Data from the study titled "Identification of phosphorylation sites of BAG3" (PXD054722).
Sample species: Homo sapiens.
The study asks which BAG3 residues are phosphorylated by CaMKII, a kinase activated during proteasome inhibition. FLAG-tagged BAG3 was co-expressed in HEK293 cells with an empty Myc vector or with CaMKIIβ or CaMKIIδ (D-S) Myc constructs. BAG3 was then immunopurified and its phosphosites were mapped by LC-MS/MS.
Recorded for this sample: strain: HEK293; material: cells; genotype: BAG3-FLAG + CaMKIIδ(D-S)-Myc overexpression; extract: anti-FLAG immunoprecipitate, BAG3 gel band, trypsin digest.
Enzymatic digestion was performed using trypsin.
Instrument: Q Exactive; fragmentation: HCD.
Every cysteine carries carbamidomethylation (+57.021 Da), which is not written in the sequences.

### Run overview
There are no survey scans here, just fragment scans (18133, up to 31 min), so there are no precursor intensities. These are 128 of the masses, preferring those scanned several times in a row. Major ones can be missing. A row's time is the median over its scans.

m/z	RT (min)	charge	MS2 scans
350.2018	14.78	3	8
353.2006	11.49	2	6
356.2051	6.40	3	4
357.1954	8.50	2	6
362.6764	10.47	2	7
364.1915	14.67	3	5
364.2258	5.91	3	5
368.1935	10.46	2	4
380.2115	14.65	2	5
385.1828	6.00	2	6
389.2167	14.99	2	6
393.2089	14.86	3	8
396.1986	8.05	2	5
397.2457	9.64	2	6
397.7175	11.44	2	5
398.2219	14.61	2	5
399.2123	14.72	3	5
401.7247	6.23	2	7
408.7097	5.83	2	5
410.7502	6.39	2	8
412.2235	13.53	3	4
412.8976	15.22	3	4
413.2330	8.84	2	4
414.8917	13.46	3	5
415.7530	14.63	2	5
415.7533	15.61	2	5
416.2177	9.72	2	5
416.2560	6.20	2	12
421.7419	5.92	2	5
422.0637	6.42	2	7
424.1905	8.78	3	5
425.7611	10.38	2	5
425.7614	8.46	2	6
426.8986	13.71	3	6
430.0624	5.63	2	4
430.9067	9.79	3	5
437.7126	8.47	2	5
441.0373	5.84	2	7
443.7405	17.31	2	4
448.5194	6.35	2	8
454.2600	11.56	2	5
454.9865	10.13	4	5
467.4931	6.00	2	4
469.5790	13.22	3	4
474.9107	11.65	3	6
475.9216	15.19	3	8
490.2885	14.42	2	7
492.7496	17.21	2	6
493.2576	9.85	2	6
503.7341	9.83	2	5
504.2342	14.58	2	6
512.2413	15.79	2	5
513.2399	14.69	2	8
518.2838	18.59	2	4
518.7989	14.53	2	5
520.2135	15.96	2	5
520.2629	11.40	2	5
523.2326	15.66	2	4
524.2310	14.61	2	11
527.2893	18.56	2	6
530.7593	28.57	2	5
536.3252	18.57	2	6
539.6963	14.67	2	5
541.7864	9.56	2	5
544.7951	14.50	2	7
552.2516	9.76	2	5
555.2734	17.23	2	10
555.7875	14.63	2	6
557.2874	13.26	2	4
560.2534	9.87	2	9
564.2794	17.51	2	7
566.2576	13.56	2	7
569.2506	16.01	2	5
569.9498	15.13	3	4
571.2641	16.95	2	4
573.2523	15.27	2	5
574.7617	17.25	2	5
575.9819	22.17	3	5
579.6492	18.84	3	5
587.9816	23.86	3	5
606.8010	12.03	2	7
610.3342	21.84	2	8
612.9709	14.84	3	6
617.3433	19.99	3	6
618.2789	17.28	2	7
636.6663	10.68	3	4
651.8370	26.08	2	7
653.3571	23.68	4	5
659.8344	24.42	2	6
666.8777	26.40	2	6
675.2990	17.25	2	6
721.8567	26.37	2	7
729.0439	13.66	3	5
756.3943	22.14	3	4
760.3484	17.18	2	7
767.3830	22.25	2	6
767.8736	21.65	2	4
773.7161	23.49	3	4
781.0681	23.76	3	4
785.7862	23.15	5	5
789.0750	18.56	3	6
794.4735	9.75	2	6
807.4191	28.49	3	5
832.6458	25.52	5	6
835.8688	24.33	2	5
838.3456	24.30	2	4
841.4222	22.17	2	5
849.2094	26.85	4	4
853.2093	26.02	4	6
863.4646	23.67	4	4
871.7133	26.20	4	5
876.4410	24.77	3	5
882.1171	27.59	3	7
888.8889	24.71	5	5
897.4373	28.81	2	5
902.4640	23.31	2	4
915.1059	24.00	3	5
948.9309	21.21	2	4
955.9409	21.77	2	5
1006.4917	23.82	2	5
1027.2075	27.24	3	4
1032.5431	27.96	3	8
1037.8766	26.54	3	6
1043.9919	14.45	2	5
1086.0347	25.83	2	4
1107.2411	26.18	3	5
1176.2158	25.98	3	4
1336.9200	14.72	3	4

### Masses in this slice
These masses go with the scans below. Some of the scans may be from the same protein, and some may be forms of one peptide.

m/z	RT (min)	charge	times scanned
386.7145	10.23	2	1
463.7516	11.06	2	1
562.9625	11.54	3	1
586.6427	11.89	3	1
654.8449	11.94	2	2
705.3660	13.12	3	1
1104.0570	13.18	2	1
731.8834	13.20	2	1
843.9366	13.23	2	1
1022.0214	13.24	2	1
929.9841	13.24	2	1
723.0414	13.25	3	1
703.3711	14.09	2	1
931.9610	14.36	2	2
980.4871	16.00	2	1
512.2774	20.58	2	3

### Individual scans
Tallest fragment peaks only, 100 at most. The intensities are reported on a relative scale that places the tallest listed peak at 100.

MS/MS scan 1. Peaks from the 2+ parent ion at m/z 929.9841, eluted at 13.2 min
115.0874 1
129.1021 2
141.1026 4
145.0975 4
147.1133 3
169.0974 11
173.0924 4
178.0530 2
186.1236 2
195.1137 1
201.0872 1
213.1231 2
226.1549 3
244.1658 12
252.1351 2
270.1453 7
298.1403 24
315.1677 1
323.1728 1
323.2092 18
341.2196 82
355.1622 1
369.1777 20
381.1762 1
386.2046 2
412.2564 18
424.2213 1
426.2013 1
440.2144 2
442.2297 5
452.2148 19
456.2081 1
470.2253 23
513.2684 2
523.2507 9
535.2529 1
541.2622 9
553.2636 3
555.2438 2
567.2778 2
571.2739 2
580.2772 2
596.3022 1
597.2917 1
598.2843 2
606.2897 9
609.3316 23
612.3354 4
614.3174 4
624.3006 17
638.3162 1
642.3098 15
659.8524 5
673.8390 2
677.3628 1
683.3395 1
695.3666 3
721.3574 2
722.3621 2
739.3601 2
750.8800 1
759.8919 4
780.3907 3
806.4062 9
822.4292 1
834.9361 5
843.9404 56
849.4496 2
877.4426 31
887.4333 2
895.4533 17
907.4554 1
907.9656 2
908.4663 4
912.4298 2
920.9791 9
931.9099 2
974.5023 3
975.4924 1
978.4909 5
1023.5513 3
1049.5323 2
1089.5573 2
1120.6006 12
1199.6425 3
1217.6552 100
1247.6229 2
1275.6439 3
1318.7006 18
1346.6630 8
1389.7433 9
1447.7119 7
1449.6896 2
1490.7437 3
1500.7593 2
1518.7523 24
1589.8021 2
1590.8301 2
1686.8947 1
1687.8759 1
Marked peaks: 147.1133: y1 +K, 244.1658: y2 +P, 341.2196: y3 +P, 412.2564: y4 +A, 612.3354: y6 +AE, 895.4533: y9 +PGE, 1023.5513: y10 +K, 1120.6006: y11 +P, 1217.6552: y12 +P, 609.3316: y12++, 1318.7006: y13 +T, 659.8524: y13++, 1389.7433: y14 +A, 695.3666: y14++, 759.8919: y15++ +E, 843.9404: y17++ +PA, 173.0924: b2 +TA, 270.1453: b3 +P, 470.2253: b5 +AE, 541.2622: b6 +A, 642.3098: b7 +T, 739.3601: b8 +P, 1247.6229: b13, 1447.7119: b15 +AE, 1518.7523: b16 +A, 129.1021: y1-H2O, 226.1549: y2-H2O, 323.2092: y3-H2O, 780.3907: y8-H2O, 877.4426: y9-H2O, 1199.6425: y12-H2O, 834.9361: y17-H2O++, 252.1351: b3-H2O, 323.1728: b4-H2O, 452.2148: b5-H2O, 523.2507: b6-H2O, 624.3006: b7-H2O, 721.3574: b8-H2O, 145.0975: a2, 442.2297: a5, 513.2684: a6, 614.3174: a7, 1490.7437: a16, 920.9791: precursor-H2O++, 141.1026: internal AP-CO, 169.0974: internal AP, 195.1137: internal PP, 201.0872: internal AE, 298.1403: internal PAE, 355.1622: internal PGEA, 369.1777: internal APAE, 555.2438: internal PGEAEA, 567.2778: internal PAEATP
Best candidate: TAPAEATPPKPGEAEAPPK [very high, 99%]

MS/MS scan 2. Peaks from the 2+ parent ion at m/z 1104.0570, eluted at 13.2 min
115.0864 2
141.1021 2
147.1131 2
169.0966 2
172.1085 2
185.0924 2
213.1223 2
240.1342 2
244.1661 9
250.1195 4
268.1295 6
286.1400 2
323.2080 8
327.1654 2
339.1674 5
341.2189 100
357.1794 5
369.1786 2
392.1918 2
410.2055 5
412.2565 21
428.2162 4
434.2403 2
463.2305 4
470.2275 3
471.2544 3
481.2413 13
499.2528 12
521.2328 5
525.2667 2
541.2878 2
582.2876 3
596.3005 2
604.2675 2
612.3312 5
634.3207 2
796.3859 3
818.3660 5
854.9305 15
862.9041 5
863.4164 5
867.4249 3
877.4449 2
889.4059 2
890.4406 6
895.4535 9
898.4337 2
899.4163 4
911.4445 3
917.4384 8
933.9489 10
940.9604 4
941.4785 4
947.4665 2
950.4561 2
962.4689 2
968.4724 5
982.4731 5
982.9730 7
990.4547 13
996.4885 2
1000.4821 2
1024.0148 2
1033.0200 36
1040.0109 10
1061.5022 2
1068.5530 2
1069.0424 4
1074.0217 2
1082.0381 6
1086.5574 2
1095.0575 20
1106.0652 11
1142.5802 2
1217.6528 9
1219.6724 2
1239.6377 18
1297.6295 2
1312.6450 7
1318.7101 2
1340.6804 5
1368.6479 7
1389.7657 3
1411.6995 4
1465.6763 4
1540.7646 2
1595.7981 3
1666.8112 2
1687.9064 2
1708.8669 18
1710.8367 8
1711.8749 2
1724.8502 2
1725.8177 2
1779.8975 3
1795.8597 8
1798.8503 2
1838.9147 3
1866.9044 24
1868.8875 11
Compared with scan 1, this peptide measures about 348.15 Da heavier. The peaks in common include that scan's y1, y2, y3, y4 and y6. Shifted by that mass: scan 1's b15 to 1795.8597 (b19 here), b16 to 1866.9044 (b20 here).
Marked peaks: 147.1131: y1 +K, 244.1661: y2 +P, 341.2189: y3 +P, 412.2565: y4 +A, 612.3312: y6 +AE, 917.4384: y9 +PGE[Cation:Na], 1142.5802: y11 +PK, 1239.6377: y12 +P, 1340.6804: y13 +T, 1411.6995: y14 +A, 1540.7646: y15 +E, 1708.8669: y17 +PA, 854.9305: y17++, 1779.8975: y18 +A, 890.4406: y18++, 940.9604: y19++ +T, 1033.0200: y21++ +PS, 1068.5530: y22++ +A, 240.1342: b3 +AAP, 327.1654: b4 +S, 428.2162: b5 +T, 499.2528: b6 +A, 596.3005: b7 +P, 796.3859: b9 +AE, 867.4249: b10 +A, 968.4724: b11 +T, 1666.8112: b18, 1795.8597: b19 +E, 898.4337: b19++, 1866.9044: b20 +A, 933.9489: b20++, 982.4731: b21++ +P, 323.2080: y3-H2O, 899.4163: y9-H2O, 1024.0148: y21-H2O++, 410.2055: b5-H2O, 481.2413: b6-H2O, 950.4561: b11-H2O, 115.0864: a2, 471.2544: a6, 1095.0575: precursor-H2O++, 141.1021: internal AP-CO, 169.0966: internal AP, 185.0924: internal PS, 268.1295: internal PST-H2O, 286.1400: internal PST, 357.1794: internal APST, 369.1786: internal APAE, 470.2275: internal PAEAT, 525.2667: internal PSTAPA, 982.9730: b21++ 13C
Best candidate: AAPSTAPAEATPPKPGEAEAPPK and a sodium ion in place of a proton (+21.982 Da), position not fixed by the fragments [high, 90%]

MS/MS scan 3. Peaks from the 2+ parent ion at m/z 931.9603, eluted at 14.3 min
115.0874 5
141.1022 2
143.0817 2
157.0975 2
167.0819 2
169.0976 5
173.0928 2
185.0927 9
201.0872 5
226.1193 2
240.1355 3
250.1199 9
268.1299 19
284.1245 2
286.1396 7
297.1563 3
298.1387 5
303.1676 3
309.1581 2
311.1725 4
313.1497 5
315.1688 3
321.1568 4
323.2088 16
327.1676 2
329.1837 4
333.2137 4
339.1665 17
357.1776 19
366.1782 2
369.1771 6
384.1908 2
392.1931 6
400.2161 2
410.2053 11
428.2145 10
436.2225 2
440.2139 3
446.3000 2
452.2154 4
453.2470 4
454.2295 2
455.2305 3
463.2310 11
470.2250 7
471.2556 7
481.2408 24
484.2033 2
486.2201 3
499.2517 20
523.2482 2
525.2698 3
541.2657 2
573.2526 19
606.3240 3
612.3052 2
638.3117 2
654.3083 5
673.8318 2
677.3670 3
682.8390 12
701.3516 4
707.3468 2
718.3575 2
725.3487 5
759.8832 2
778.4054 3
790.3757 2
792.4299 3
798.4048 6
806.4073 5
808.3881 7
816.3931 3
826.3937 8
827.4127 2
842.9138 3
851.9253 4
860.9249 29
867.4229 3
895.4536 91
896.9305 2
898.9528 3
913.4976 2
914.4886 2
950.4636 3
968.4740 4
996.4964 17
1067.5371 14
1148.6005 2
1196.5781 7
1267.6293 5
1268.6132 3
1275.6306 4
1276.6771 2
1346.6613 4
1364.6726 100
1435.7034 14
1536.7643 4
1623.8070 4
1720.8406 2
Compared with scan 2, this peptide measures about 344.19 Da lighter. Recurring here: that scan's b3, b4, b5, b6, b10 and b11. Moved by the same mass: scan 2's y9 to 573.2526 (y6 here), y11 to 798.4048 (y8 here), y12 to 895.4536 (y9 here), y13 to 996.4964 (y10 here), y15 to 1196.5781 (y12 here).
Marked peaks: 573.2526: y6, 701.3516: y7 +K, 798.4048: y8 +P, 895.4536: y9 +P, 996.4964: y10 +T, 1067.5371: y11 +A, 1196.5781: y12 +E, 1267.6293: y13 +A, 1364.6726: y14 +P, 682.8390: y14++, 1435.7034: y15 +A, 718.3575: y15++, 1536.7643: y16 +T, 1623.8070: y17 +S, 1720.8406: y18 +P, 860.9249: y18++, 143.0817: b2 +AA, 240.1355: b3 +P, 327.1676: b4 +S, 428.2145: b5 +T, 499.2517: b6 +A, 867.4229: b10, 968.4740: b11 +T, 201.0872: y2-H2O, 525.2698: y11-H2O++, 1346.6613: y14-H2O, 673.8318: y14-H2O++, 759.8832: y16-H2O++, 851.9253: y18-H2O++, 309.1581: b4-H2O, 410.2053: b5-H2O, 481.2408: b6-H2O, 950.4636: b11-H2O, 115.0874: a2, 471.2556: a6, 141.1022: internal AP-CO, 157.0975: internal PS-CO, 167.0819: internal PS-H2O, 169.0976: internal AP, 173.0928: internal TA, 185.0927: internal PS, 268.1299: internal PST-H2O, 284.1245: internal PGE, 286.1396: internal PST, 298.1387: internal PAE, 323.2088: internal PPK, 357.1776: internal APST, 369.1771: internal APAE, 454.2295: internal PSTAP, 470.2250: internal PAEAT, 484.2033: internal PGEAE, 606.3240: internal PPKPGE
Best candidate: AAPSTAPAEATPPKPGEAEA [very high, 99%]

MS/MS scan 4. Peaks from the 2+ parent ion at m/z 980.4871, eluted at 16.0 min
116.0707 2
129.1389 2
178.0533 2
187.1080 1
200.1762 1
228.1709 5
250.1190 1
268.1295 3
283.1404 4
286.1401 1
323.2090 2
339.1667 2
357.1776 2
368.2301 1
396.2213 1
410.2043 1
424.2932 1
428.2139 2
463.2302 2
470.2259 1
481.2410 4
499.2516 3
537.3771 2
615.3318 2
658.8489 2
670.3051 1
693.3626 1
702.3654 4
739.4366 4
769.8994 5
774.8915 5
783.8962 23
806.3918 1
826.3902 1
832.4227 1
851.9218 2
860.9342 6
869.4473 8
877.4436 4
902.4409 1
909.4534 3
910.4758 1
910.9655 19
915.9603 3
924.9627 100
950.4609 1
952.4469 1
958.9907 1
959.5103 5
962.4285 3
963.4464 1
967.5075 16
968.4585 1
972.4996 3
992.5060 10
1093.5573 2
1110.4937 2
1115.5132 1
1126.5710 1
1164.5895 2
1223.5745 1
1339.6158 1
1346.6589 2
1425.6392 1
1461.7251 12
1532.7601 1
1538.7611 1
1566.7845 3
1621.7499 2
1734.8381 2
Compared with scan 3, the neutral mass is about 97.05 Da heavier. The peaks in common include scan 3's b5 and b6. Shifted by that mass: scan 3's y6 to 670.3051 (y7 here), y9 to 992.5060 (y10 here), y10 to 1093.5573 (y11 here), y11 to 1164.5895 (y12 here), y14 to 1461.7251 (y15 here).
Marked peaks: 116.0707: y1 +P, 187.1080: y2 +A, 670.3051: y7, 992.5060: y10 +PPK, 1093.5573: y11 +T, 1164.5895: y12 +A, 1461.7251: y15 +PAE, 1532.7601: y16 +A, 909.4534: y19++ +PST, 428.2139: b5, 499.2516: b6 +A, 877.4436: y9-H2O, 1346.6589: y14-H2O, 851.9218: y18-H2O++, 410.2043: b5-H2O, 481.2410: b6-H2O, 950.4609: b11-H2O
Best candidate: AAPSTAPAEATPPKPGEAEAP [very high, 99%]

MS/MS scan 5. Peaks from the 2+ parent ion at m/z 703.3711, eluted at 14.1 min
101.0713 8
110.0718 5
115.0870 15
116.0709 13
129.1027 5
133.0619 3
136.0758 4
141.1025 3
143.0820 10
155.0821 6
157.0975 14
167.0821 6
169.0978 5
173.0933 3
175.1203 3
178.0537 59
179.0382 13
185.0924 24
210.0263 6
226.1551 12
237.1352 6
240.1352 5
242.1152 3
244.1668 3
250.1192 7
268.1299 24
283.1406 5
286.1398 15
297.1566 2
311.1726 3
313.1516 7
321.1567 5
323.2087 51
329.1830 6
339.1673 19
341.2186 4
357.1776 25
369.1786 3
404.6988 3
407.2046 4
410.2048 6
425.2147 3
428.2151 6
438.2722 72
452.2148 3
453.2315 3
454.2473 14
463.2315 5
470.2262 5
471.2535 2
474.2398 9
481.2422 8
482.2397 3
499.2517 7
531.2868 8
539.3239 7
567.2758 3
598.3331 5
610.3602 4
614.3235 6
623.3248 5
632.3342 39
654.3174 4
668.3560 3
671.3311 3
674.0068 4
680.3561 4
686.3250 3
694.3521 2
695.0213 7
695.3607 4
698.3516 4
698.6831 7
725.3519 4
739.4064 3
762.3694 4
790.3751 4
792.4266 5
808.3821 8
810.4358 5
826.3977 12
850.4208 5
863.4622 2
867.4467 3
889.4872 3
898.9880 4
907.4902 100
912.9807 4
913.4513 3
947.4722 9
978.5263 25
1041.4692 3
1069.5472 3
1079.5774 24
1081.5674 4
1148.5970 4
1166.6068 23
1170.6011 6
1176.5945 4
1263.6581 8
Compared with scan 3, the neutral mass is about 457.18 Da lighter. Recurring here: that scan's b2, b3, b5 and b6. Shifted by that mass: scan 3's y6 to 116.0709 (y1 here), y7 to 244.1668 (y2 here), y8 to 341.2186 (y3 here), y9 to 438.2722 (y4 here), y10 to 539.3239 (y5 here).
Marked peaks: 116.0709: y1 +P, 244.1668: y2 +K, 341.2186: y3 +P, 438.2722: y4 +P, 539.3239: y5 +T, 610.3602: y6 +A, 739.4064: y7 +E, 810.4358: y8 +A, 907.4902: y9 +P, 454.2473: y9++, 978.5263: y10 +A, 1079.5774: y11 +T, 1166.6068: y12 +S, 1263.6581: y13 +P, 632.3342: y13++, 143.0820: b2 +AA, 240.1352: b3 +P, 428.2151: b5 +ST, 499.2517: b6 +A, 226.1551: y2-H2O, 323.2087: y3-H2O, 792.4266: y8-H2O, 889.4872: y9-H2O, 531.2868: y11-H2O++, 1148.5970: y12-H2O, 623.3248: y13-H2O++, 410.2048: b5-H2O, 481.2422: b6-H2O, 115.0870: a2, 141.1025: internal AP-CO, 155.0821: internal TA-H2O, 157.0975: internal PS-CO, 167.0821: internal PS-H2O, 169.0978: internal AP, 173.0933: internal TA, 185.0924: internal PS, 268.1299: internal PST-H2O, 286.1398: internal PST, 357.1776: internal APST, 369.1786: internal APAE, 470.2262: internal PAEAT, 567.2758: internal PAEATP
Best candidate: AAPSTAPAEATPPKP [very high, 99%]

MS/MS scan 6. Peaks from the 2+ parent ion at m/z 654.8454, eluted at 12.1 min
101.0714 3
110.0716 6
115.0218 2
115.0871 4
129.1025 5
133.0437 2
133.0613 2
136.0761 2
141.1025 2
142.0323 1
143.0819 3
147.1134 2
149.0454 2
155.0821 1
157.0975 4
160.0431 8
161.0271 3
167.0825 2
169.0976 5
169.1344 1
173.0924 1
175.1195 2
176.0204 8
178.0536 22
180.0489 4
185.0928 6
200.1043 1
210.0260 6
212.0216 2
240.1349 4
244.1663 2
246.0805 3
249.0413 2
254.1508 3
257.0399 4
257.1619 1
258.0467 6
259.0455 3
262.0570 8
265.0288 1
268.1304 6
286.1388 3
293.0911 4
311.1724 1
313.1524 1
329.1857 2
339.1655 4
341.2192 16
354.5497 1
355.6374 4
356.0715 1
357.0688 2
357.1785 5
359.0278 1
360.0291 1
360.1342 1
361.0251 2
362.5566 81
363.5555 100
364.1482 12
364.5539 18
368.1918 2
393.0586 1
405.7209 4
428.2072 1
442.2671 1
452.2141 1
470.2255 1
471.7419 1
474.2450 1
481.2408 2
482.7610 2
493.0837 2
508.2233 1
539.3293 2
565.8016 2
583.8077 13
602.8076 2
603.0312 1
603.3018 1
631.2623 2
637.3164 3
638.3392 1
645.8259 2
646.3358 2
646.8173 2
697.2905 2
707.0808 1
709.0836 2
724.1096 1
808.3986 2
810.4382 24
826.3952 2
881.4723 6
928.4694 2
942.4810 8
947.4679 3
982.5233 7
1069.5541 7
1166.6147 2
Against scan 5, this peptide measures about 97.05 Da lighter. The peaks in common include that scan's b2 and b3. Shifted by that mass: that scan's y2 to 147.1134 (y1 here), y3 to 244.1663 (y2 here), y4 to 341.2192 (y3 here), y5 to 442.2671 (y4 here), y9 to 810.4382 (y8 here).
Marked peaks: 147.1134: y1 +K, 244.1663: y2 +P, 341.2192: y3 +P, 442.2671: y4 +T, 810.4382: y8, 405.7209: y8++, 881.4723: y9 +A, 982.5233: y10 +T, 1069.5541: y11 +S, 1166.6147: y12 +P, 583.8077: y12++, 143.0819: b2 +AA, 240.1349: b3 +P, 129.1025: y1-H2O, 482.7610: y10-H2O++, 481.2408: b6-H2O, 115.0871: a2, 646.3358: precursor-NH3++
Best candidate: AAPSTAPAEATPPK [very high, 99%]

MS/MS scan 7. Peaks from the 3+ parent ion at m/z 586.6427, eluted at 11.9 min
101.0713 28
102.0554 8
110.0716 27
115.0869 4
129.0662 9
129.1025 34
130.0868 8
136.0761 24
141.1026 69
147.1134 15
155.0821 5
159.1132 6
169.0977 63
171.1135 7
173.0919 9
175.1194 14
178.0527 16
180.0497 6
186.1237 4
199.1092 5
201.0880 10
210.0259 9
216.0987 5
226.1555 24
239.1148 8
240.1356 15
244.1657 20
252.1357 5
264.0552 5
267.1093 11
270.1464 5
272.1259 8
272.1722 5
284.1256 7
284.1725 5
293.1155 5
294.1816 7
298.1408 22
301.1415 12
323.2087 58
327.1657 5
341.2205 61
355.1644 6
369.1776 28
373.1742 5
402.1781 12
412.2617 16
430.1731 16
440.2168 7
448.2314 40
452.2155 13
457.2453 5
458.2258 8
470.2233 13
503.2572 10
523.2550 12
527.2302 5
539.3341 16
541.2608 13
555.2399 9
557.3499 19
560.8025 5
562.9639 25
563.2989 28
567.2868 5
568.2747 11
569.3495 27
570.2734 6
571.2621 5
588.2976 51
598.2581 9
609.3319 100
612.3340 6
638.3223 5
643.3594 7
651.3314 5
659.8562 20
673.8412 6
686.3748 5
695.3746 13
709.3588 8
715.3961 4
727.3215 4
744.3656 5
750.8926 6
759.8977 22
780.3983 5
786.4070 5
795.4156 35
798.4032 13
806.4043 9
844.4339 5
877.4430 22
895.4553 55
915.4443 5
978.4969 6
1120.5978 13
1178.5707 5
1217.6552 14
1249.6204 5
Against scan 1, the neutral mass is about 101.05 Da lighter. Recurring here: that scan's y6, y9, y11, y12, y12++, y13++, y14++ and y15++. Shifted by that mass: scan 1's b3 to 169.0977 (b2 here), b5 to 369.1776 (b4 here), b6 to 440.2168 (b5 here), b7 to 541.2608 (b6 here), b8 to 638.3223 (b7 here).
Marked peaks: 147.1134: y1 +K, 244.1657: y2 +P, 341.2205: y3 +P, 171.1135: y3++, 412.2617: y4 +A, 612.3340: y6 +AE, 798.4032: y8 +GE, 895.4553: y9 +P, 448.2314: y9++, 1120.5978: y11 +PK, 560.8025: y11++, 1217.6552: y12 +P, 609.3319: y12++, 659.8562: y13++ +T, 695.3746: y14++ +A, 759.8977: y15++ +E, 795.4156: y16++ +A, 562.9639: y17+++ +P, 169.0977: b2 +AP, 240.1356: b3 +A, 369.1776: b4 +E, 440.2168: b5 +A, 541.2608: b6 +T, 638.3223: b7 +P, 673.8412: b14++, 709.3588: b15++ +A, 806.4043: b17++ +PP, 129.1025: y1-H2O, 130.0868: y1-NH3, 226.1555: y2-H2O, 323.2087: y3-H2O, 780.3983: y8-H2O, 877.4430: y9-H2O, 686.3748: y14-H2O++, 750.8926: y15-H2O++, 786.4070: y16-H2O++, 523.2550: b6-H2O, 141.1026: a2, 155.0821: internal PG, 173.0919: internal AT, 199.1092: internal TP, 201.0880: internal AE, 252.1357: internal ATP-H2O, 270.1464: internal ATP, 272.1259: internal AEA, 284.1256: internal PGE, 298.1408: internal PAE, 355.1644: internal PGEA, 373.1742: internal AEAT, 470.2233: internal PAEAT, 555.2399: internal PGEAEA, 102.0554: E immonium, 563.2989: y17+++ 13C
Best candidate: APAEATPPKPGEAEAPPK [very high, 99%]

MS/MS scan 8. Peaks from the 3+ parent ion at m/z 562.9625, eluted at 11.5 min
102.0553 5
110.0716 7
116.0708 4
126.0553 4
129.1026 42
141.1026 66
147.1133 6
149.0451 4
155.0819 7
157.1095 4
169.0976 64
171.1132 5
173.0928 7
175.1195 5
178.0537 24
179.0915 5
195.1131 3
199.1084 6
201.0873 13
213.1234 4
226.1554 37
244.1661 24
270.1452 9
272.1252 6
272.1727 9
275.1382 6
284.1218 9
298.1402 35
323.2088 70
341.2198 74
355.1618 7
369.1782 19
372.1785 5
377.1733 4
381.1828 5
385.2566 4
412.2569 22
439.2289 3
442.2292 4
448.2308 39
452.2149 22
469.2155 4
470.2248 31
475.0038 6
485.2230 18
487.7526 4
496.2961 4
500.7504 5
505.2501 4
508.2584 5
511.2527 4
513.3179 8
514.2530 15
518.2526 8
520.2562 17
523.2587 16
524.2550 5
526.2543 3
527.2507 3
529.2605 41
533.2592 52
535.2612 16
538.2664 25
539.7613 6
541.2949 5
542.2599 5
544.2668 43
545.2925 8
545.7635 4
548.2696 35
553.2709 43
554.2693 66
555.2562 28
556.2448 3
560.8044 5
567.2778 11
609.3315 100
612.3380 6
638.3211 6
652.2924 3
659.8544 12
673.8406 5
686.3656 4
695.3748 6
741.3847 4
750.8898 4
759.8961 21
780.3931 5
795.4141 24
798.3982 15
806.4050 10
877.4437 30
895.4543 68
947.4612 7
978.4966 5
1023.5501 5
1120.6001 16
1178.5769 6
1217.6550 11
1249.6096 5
Compared with scan 7, this peptide measures about 71.04 Da lighter. Shared peaks include that scan's y11, y11++, y12, y12++, y13++, y14++, y15++ and y16++. Shifted by that mass: that scan's b3 to 169.0976 (b2 here), b4 to 298.1402 (b3 here), b5 to 369.1782 (b4 here), b6 to 470.2248 (b5 here), b7 to 567.2778 (b6 here).
Marked peaks: 147.1133: y1 +K, 244.1661: y2 +P, 341.2198: y3 +P, 171.1132: y3++, 412.2569: y4 +A, 541.2949: y5 +E, 612.3380: y6 +A, 741.3847: y7 +E, 798.3982: y8 +G, 895.4543: y9 +P, 448.2308: y9++, 1023.5501: y10 +K, 1120.6001: y11 +P, 560.8044: y11++, 1217.6550: y12 +P, 609.3315: y12++, 659.8544: y13++ +T, 695.3748: y14++ +A, 759.8961: y15++ +E, 795.4141: y16++ +A, 169.0976: b2 +PA, 298.1402: b3 +E, 369.1782: b4 +A, 470.2248: b5 +T, 567.2778: b6 +P, 638.3211: b13++, 673.8406: b14++ +A, 129.1026: y1-H2O, 226.1554: y2-H2O, 323.2088: y3-H2O, 780.3931: y8-H2O, 877.4437: y9-H2O, 439.2289: y9-H2O++, 686.3656: y14-H2O++, 750.8898: y15-H2O++, 452.2149: b5-H2O, 141.1026: a2, 270.1452: a3, 442.2292: a5, 155.0819: internal PG, 173.0928: internal AT, 195.1131: internal PP, 199.1084: internal TP, 201.0873: internal AE, 272.1252: internal AEA, 355.1618: internal PGEA, 102.0553: E immonium
Best candidate: PAEATPPKPGEAEAPPK [very high, 99%]

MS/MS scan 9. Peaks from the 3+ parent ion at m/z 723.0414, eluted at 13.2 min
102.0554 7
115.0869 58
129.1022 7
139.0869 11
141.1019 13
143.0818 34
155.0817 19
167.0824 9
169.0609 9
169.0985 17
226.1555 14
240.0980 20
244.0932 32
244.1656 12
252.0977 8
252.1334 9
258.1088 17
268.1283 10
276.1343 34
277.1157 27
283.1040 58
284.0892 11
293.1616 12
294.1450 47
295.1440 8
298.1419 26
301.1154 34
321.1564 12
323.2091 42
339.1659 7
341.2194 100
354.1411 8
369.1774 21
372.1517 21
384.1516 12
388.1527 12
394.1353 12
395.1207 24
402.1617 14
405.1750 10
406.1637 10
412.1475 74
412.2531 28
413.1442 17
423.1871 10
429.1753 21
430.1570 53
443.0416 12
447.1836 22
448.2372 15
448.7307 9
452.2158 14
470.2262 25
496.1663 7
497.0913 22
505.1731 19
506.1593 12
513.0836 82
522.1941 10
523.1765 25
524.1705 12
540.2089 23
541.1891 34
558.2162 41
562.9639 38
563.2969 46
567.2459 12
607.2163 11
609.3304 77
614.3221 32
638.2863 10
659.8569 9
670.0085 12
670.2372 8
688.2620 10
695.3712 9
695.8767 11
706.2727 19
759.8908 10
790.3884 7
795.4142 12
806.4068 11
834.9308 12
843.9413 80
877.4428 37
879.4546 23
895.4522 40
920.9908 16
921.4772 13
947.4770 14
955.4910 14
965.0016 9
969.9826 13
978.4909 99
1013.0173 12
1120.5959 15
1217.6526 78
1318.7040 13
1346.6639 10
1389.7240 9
Relative to scan 2, this peptide measures about 40.00 Da lighter. Recurring here: that scan's y2, y3 and y4. Moved by the same mass, divided by the ion's charge: scan 2's y21++ to 1013.0173.
Marked peaks: 244.1656: y2 +PK, 341.2194: y3 +P, 412.2531: y4 +A, 895.4522: y9, 448.2372: y9++, 1120.5959: y11 +PK, 1217.6526: y12 +P, 609.3304: y12++, 1318.7040: y13 +T, 659.8569: y13++, 1389.7240: y14 +A, 695.3712: y14++, 759.8908: y15++ +E, 795.4142: y16++ +A, 843.9413: y17++ +P, 879.4546: y18++ +A, 920.9908: y19++ +T[Dehydrated], 1013.0173: y21++ +PS, 143.0818: b2 +AA, 129.1022: y1-H2O, 226.1555: y2-H2O, 323.2091: y3-H2O, 877.4428: y9-H2O, 834.9308: y17-H2O++, 955.4910: y20-H2O++, 115.0869: a2, 240.0980: internal GEA-H2O, 252.1334: internal T[Dehydrated]AP, 258.1088: internal GEA, 268.1283: internal PST[Dehydrated], 298.1419: internal PAE, 339.1659: internal APST[Dehydrated], 369.1774: internal APAE, 470.2262: internal PAEAT, 102.0554: E immonium, 695.8767: y14++ 13C
Best candidate: AAPST[Dehydrated]APAEATPPKPGEAEAPPK [low, 60%] / AAPS[Dehydrated]TAPAEATPPKPGEAEAPPK [very low, 30%]
Too few site-determining ions to place the modification firmly.

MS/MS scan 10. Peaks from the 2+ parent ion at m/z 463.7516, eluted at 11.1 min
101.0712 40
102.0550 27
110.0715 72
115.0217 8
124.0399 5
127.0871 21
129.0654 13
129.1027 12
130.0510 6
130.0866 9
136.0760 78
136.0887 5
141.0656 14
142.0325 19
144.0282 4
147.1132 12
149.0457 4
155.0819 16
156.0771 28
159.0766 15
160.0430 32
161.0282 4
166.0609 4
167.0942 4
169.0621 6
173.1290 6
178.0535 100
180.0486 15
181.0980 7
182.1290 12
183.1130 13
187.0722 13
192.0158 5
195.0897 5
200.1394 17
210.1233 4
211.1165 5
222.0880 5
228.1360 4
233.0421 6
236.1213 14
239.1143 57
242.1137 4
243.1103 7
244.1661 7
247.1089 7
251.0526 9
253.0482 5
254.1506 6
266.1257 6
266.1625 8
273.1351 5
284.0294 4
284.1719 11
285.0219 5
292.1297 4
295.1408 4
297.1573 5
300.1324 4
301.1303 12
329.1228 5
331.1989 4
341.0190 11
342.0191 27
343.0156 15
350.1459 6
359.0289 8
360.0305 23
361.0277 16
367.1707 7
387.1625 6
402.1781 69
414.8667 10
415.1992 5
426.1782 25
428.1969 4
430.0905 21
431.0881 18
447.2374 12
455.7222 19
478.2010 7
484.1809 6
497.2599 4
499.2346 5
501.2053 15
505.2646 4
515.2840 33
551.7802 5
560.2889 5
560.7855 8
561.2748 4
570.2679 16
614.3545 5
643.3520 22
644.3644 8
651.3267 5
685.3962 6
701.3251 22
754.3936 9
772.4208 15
Marked peaks: 147.1132: y1 +K, 244.1661: y2 +P, 331.1989: y3 +S, 515.2840: y5 +PS, 614.3545: y6 +V, 685.3962: y7 +A, 772.4208: y8 +S, 155.0819: b2 +GP, 242.1137: b3 +S, 129.1027: y1-H2O, 130.0866: y1-NH3, 295.1408: b4-H2O, 127.0871: a2
Best candidate: GPSAVPSSPK [high, 90%]

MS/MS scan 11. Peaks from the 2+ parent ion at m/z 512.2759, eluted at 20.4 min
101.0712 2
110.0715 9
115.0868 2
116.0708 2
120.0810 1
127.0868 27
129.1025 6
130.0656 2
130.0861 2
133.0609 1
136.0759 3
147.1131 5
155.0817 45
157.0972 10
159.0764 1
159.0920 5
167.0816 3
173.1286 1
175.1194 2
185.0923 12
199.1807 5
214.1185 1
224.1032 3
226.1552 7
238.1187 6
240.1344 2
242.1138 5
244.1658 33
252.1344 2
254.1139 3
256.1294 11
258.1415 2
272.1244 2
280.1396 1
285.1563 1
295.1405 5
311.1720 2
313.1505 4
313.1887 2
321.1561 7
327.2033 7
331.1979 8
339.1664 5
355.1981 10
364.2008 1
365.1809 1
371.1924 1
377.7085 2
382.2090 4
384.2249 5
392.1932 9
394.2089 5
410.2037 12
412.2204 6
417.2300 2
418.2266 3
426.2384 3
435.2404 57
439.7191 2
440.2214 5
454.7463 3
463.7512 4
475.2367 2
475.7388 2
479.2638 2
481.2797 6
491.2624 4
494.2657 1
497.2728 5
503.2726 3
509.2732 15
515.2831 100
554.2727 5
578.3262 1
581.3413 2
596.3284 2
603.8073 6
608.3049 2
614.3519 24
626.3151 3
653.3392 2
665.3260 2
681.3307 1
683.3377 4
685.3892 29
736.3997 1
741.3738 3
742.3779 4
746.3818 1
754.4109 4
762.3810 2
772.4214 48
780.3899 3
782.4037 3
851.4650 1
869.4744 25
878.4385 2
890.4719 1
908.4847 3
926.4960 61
Relative to scan 10, this peptide measures about 97.05 Da heavier. Shared peaks include that scan's y1, y2, y3, y5, y6, y7 and y8. Moved by the same mass: scan 10's b2 to 252.1344 (b3 here), b3 to 339.1664 (b4 here).
Marked peaks: 147.1131: y1 +K, 244.1658: y2 +P, 331.1979: y3 +S, 418.2266: y4 +S, 515.2831: y5 +P, 614.3519: y6 +V, 685.3892: y7 +A, 772.4214: y8 +S, 869.4744: y9 +P, 435.2404: y9++, 926.4960: y10 +G, 463.7512: y10++, 155.0817: b2 +PG, 252.1344: b3 +P, 339.1664: b4 +S, 410.2037: b5 +A, 509.2732: b6 +V, 780.3899: b9 +PSS, 129.1025: y1-H2O, 130.0861: y1-NH3, 226.1552: y2-H2O, 313.1887: y3-H2O, 497.2728: y5-H2O, 754.4109: y8-H2O, 377.7085: y8-H2O++, 851.4650: y9-H2O, 426.2384: y9-H2O++, 908.4847: y10-H2O, 454.7463: y10-H2O++, 321.1561: b4-H2O, 392.1932: b5-H2O, 491.2624: b6-H2O, 762.3810: b9-H2O, 127.0868: a2, 311.1720: a4, 382.2090: a5, 481.2797: a6, 503.2726: precursor-H2O++, 157.0972: internal PS-CO, 159.0764: internal SA, 167.0816: internal PS-H2O, 185.0923: internal PS, 224.1032: internal GPS-H2O, 238.1187: internal PSA-H2O, 242.1138: internal GPS, 254.1139: internal PSS-H2O, 256.1294: internal PSA, 272.1244: internal PSS, 313.1505: internal GPSA, 355.1981: internal PSAV, 371.1924: internal VPSS
Best candidate: PGPSAVPSSPK [very high, 99%]

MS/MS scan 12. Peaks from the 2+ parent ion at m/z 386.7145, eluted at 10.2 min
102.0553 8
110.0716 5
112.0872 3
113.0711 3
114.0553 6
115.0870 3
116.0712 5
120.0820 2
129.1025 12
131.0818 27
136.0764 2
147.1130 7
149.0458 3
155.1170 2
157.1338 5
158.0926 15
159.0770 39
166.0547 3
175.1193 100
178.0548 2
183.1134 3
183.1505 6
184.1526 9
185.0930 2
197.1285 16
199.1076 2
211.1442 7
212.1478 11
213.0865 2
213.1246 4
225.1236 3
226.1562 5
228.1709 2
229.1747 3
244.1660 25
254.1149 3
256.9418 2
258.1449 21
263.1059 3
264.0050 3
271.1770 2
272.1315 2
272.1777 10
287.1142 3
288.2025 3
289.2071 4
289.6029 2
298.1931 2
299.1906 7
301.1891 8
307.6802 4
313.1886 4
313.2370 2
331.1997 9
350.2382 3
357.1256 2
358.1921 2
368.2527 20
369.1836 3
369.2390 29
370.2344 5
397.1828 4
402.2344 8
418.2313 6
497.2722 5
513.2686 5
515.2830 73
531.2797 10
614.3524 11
Against scan 10, the neutral mass is about 154.07 Da lighter. Recurring here: that scan's y1, y2, y3, y5 and y6.
Marked peaks: 147.1130: y1 +K, 244.1660: y2 +P, 331.1997: y3 +S, 418.2313: y4 +S, 515.2830: y5 +P, 614.3524: y6 +V, 307.6802: y6++, 159.0770: b2 +SA, 258.1449: b3 +V, 129.1025: y1-H2O, 226.1562: y2-H2O, 313.1886: y3-H2O, 497.2722: y5-H2O, 131.0818: a2
Best candidate: SAVPSSPK [very high, 99%]

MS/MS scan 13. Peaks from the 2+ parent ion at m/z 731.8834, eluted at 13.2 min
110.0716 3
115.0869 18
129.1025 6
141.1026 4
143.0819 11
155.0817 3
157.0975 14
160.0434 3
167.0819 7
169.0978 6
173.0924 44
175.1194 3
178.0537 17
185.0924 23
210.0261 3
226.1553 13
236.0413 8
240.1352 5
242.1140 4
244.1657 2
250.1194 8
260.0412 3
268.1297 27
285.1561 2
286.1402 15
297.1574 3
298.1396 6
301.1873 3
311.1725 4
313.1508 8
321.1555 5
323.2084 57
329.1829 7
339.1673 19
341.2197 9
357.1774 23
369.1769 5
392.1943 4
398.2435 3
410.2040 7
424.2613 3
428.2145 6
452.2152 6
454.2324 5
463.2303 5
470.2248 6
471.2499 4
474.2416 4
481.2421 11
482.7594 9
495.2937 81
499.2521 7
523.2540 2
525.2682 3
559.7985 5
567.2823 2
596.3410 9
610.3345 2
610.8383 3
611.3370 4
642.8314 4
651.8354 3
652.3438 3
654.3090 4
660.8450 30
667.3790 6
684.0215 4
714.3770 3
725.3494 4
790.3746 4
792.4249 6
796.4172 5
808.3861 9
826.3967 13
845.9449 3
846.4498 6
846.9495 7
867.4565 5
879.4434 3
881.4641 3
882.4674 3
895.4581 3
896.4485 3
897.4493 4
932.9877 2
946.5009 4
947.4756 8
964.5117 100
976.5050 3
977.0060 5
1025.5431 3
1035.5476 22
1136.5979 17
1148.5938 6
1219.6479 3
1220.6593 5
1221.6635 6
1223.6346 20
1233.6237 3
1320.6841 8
Against scan 5, this peptide measures about 57.02 Da heavier. Shared peaks include that scan's b2, b3, b5 and b6. Moved by the same mass: that scan's y1 to 173.0924 (y2 here), y2 to 301.1873 (y3 here), y3 to 398.2435 (y4 here), y4 to 495.2937 (y5 here), y5 to 596.3410 (y6 here).
Marked peaks: 173.0924: y2 +PG, 301.1873: y3 +K, 398.2435: y4 +P, 495.2937: y5 +P, 596.3410: y6 +T, 667.3790: y7 +A, 796.4172: y8 +E, 867.4565: y9 +A, 964.5117: y10 +P, 482.7594: y10++, 1035.5476: y11 +A, 1136.5979: y12 +T, 1223.6346: y13 +S, 1320.6841: y14 +P, 660.8450: y14++, 143.0819: b2 +AA, 240.1352: b3 +P, 428.2145: b5 +ST, 499.2521: b6 +A, 155.0817: y2-H2O, 946.5009: y10-H2O, 474.2416: y10-NH3++, 559.7985: y12-H2O++, 651.8354: y14-H2O++, 410.2040: b5-H2O, 481.2421: b6-H2O, 115.0869: a2, 141.1026: internal AP-CO, 157.0975: internal PS-CO, 167.0819: internal PS-H2O, 169.0978: internal AP, 185.0924: internal PS, 226.1553: internal PK, 268.1297: internal PST-H2O, 286.1402: internal PST, 298.1396: internal PAE, 323.2084: internal PPK, 357.1774: internal APST, 369.1769: internal APAE, 454.2324: internal PSTAP, 470.2248: internal PAEAT, 525.2682: internal PSTAPA, 567.2823: internal PAEATP
Best candidate: AAPSTAPAEATPPKPG [very high, 99%]

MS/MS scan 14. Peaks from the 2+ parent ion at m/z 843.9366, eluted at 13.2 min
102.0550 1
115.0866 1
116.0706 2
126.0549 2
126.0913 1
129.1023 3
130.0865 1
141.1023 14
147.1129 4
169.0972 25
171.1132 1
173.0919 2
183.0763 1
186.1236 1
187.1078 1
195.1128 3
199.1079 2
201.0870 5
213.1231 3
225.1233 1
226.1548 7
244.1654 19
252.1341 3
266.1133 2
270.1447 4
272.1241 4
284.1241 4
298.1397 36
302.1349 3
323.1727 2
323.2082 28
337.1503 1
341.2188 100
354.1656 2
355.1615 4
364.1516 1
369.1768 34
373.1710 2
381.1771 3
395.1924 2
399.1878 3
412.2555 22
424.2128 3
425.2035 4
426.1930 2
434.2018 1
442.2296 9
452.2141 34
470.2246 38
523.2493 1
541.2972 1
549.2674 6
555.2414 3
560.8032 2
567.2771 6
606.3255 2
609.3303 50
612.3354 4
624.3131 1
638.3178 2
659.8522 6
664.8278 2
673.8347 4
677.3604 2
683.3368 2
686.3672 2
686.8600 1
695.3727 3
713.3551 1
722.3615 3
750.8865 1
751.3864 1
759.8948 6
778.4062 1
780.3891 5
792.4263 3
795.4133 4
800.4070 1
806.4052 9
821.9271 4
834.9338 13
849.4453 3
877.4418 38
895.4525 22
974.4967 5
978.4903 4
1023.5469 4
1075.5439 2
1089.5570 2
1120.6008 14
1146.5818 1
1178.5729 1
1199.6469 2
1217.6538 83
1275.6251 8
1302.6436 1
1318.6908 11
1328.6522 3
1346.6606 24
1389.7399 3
The same neutral mass as scan 8, in a different charge state, but 2 min later. Recurring here: that scan's y11, y11++, y12, y12++, y13++, y14++, y15++ and y16++.
Marked peaks: 147.1129: y1 +K, 244.1654: y2 +P, 341.2188: y3 +P, 412.2555: y4 +A, 541.2972: y5 +E, 612.3354: y6 +A, 895.4525: y9 +PGE, 1023.5469: y10 +K, 1120.6008: y11 +P, 560.8032: y11++, 1217.6538: y12 +P, 609.3303: y12++, 1318.6908: y13 +T, 659.8522: y13++, 1389.7399: y14 +A, 695.3727: y14++, 759.8948: y15++ +E, 795.4133: y16++ +A, 169.0972: b2 +PA, 298.1397: b3 +E, 369.1768: b4 +A, 470.2246: b5 +T, 567.2771: b6 +P, 792.4263: b8 +PK, 1075.5439: b11 +PGE, 1146.5818: b12 +A, 1275.6251: b13 +E, 638.3178: b13++, 1346.6606: b14 +A, 673.8347: b14++, 722.3615: b15++ +P, 129.1023: y1-H2O, 130.0865: y1-NH3, 226.1548: y2-H2O, 323.2082: y3-H2O, 780.3891: y8-H2O, 877.4418: y9-H2O, 1199.6469: y12-H2O, 686.3672: y14-H2O++, 686.8600: y14-NH3++, 750.8865: y15-H2O++, 751.3864: y15-NH3++, 452.2141: b5-H2O, 549.2674: b6-H2O, 1328.6522: b14-H2O, 664.8278: b14-H2O++, 713.3551: b15-H2O++, 141.1023: a2, 270.1447: a3, 442.2296: a5, 834.9338: precursor-H2O++, 171.1132: internal TP-CO, 173.0919: internal AT, 183.0763: internal AE-H2O, 195.1128: internal PP, 199.1079: internal TP, 201.0870: internal AE, 266.1133: internal PGE-H2O, 272.1241: internal AEA, 284.1241: internal PGE, 302.1349: internal EAT, 355.1615: internal PGEA, 373.1710: internal AEAT, 395.1924: internal EAPP, 399.1878: internal EATP, 555.2414: internal PGEAEA, 606.3255: internal PPKPGE, 102.0550: E immonium
Best candidate: PAEATPPKPGEAEAPPK [very high, 99%]

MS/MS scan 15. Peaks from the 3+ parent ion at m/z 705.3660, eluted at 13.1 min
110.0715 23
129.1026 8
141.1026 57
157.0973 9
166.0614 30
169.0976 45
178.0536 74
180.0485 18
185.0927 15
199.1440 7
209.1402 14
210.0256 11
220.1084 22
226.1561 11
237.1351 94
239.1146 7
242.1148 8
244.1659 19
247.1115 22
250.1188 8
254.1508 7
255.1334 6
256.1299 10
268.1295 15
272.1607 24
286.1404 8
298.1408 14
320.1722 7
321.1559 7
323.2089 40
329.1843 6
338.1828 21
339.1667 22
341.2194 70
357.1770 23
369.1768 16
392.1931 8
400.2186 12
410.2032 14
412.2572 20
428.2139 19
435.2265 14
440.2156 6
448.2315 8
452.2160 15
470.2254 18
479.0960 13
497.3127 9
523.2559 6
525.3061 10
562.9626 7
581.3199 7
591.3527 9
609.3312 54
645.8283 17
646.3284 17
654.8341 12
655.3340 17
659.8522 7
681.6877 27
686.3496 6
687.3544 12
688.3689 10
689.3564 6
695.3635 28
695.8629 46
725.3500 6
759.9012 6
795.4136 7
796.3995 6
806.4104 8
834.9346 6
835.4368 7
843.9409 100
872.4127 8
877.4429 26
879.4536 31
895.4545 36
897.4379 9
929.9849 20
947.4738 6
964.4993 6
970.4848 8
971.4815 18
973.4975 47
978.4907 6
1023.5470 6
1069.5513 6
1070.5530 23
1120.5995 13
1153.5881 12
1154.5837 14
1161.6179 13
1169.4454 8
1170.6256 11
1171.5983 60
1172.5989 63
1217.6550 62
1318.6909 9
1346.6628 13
Against scan 1, the neutral mass is about 255.12 Da heavier. Recurring here: that scan's y10, y11, y12, y12++, y13, y13++, y15++ and y17++. Shifted by that mass: scan 1's b2 to 428.2139 (b5 here), b5 to 725.3500 (b8 here), b7 to 897.4379 (b10 here).
Marked peaks: 244.1659: y2 +PK, 341.2194: y3 +P, 412.2572: y4 +A, 895.4545: y9, 448.2315: y9++, 1023.5470: y10 +K, 1120.5995: y11 +P, 1217.6550: y12 +P, 609.3312: y12++, 1318.6909: y13 +T, 659.8522: y13++, 759.9012: y15++ +EA, 795.4136: y16++ +A, 843.9409: y17++ +P, 879.4536: y18++ +A, 929.9849: y19++ +T, 973.4975: y20++ +S, 681.6877: y21+++ +P, 169.0976: b2 +AP, 256.1299: b3 +S, 357.1770: b4 +T, 428.2139: b5 +A, 725.3500: b8 +PAE, 897.4379: b10 +AT, 687.3544: b15++, 129.1026: y1-H2O, 226.1561: y2-H2O, 323.2089: y3-H2O, 877.4429: y9-H2O, 834.9346: y17-H2O++, 835.4368: y17-NH3++, 964.4993: y20-H2O++, 339.1667: b4-H2O, 410.2032: b5-H2O, 141.1026: a2, 329.1843: a4, 400.2186: a5, 157.0973: internal PS-CO, 185.0927: internal PS, 268.1295: internal PST-H2O, 286.1404: internal PST, 298.1408: internal PAE, 369.1768: internal APAE, 470.2254: internal PAEAT
Best candidate: APSTAPAEATPPKPGEAEAPPK [very high, 99%]

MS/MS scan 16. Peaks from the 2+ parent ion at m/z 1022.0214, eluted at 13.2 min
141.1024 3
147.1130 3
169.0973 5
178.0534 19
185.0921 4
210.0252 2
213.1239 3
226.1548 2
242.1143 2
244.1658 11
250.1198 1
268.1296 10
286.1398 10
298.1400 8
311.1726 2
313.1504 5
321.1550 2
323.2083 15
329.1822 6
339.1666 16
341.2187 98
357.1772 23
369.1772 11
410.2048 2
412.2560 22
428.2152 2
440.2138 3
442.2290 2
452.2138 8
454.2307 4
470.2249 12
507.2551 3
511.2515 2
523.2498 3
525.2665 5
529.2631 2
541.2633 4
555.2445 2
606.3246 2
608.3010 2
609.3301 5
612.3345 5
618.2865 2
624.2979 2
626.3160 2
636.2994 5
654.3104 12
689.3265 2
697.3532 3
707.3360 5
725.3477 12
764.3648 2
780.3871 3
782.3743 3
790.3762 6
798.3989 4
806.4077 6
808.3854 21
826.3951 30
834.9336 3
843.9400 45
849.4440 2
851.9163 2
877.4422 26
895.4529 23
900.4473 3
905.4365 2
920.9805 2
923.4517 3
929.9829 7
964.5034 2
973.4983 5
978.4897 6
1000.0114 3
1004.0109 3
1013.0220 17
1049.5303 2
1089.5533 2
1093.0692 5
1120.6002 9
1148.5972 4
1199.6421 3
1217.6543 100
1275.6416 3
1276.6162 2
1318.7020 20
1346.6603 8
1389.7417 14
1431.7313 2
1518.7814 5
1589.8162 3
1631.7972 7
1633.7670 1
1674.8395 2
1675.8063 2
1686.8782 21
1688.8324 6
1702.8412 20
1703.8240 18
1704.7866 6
Compared with scan 15, this peptide measures about 71.05 Da lighter. Recurring here: scan 15's y9, y11, y12, y12++, y13, y17++, y19++ and y20++. Shifted by that mass: scan 15's b8 to 654.3104 (b7 here), b10 to 826.3951 (b9 here).
Marked peaks: 147.1130: y1 +K, 244.1658: y2 +P, 341.2187: y3 +P, 412.2560: y4 +A, 612.3345: y6 +AE, 798.3989: y8 +GE, 895.4529: y9 +P, 1120.6002: y11 +PK, 1217.6543: y12 +P, 609.3301: y12++, 1318.7020: y13 +T, 1389.7417: y14 +A, 1518.7814: y15 +E, 1589.8162: y16 +A, 1686.8782: y17 +P, 843.9400: y17++, 929.9829: y19++ +TA, 973.4983: y20++ +S, 185.0921: b2 +PS, 286.1398: b3 +T, 357.1772: b4 +A, 454.2307: b5 +P, 525.2665: b6 +A, 654.3104: b7 +E, 725.3477: b8 +A, 826.3951: b9 +T, 923.4517: b10 +P, 1148.5972: b12 +PK, 1631.7972: b17, 1702.8412: b18 +A, 851.9163: b18++, 900.4473: b19++ +P, 226.1548: y2-H2O, 323.2083: y3-H2O, 780.3871: y8-H2O, 877.4422: y9-H2O, 1199.6421: y12-H2O, 834.9336: y17-H2O++, 920.9805: y19-H2O++, 268.1296: b3-H2O, 339.1666: b4-H2O, 507.2551: b6-H2O, 636.2994: b7-H2O, 707.3360: b8-H2O, 808.3854: b9-H2O, 905.4365: b10-H2O, 329.1822: a4, 626.3160: a7, 697.3532: a8, 1674.8395: a18, 1013.0220: precursor-H2O++, 141.1024: internal AP-CO, 169.0973: internal AP, 298.1400: internal PAE, 369.1772: internal APAE, 470.2249: internal PAEAT, 555.2445: internal PGEAEA, 606.3246: internal PPKPGE
Best candidate: PSTAPAEATPPKPGEAEAPPK [very high, 99%]

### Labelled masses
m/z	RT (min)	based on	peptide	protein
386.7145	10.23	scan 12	SAVPSSPK	BAG3
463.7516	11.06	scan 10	GPSAVPSSPK	BAG3
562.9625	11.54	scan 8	PAEATPPKPGEAEAPPK	BAG3
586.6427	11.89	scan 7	APAEATPPKPGEAEAPPK	BAG3
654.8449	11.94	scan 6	AAPSTAPAEATPPK	BAG3
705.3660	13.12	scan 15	APSTAPAEATPPKPGEAEAPPK	BAG3
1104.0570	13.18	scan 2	AAPSTAPAEATPPKPGEAEAPPK + a sodium ion in place of a proton (+21.982 Da) (site open)	BAG3
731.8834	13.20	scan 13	AAPSTAPAEATPPKPG	BAG3
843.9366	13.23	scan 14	PAEATPPKPGEAEAPPK	BAG3
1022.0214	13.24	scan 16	PSTAPAEATPPKPGEAEAPPK	BAG3
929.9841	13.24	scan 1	TAPAEATPPKPGEAEAPPK	BAG3
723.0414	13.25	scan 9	AAPST[Dehydrated]APAEATPPKPGEAEAPPK (site uncertain)	BAG3
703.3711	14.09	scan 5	AAPSTAPAEATPPKP	BAG3
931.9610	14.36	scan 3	AAPSTAPAEATPPKPGEAEA	BAG3
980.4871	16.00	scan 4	AAPSTAPAEATPPKPGEAEAP	BAG3
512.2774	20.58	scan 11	PGPSAVPSSPK	BAG3

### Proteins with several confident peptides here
- Scans 1, 2, 3, 4, 5, 6, 7, 8, 9, 10, 11, 12, 13, 14, 15 and 16: 14 peptides of BAG family molecular chaperone regulator 3 (BAG3, O95817). These scans cover residues 378-388 and 396-418 of its 575 residues.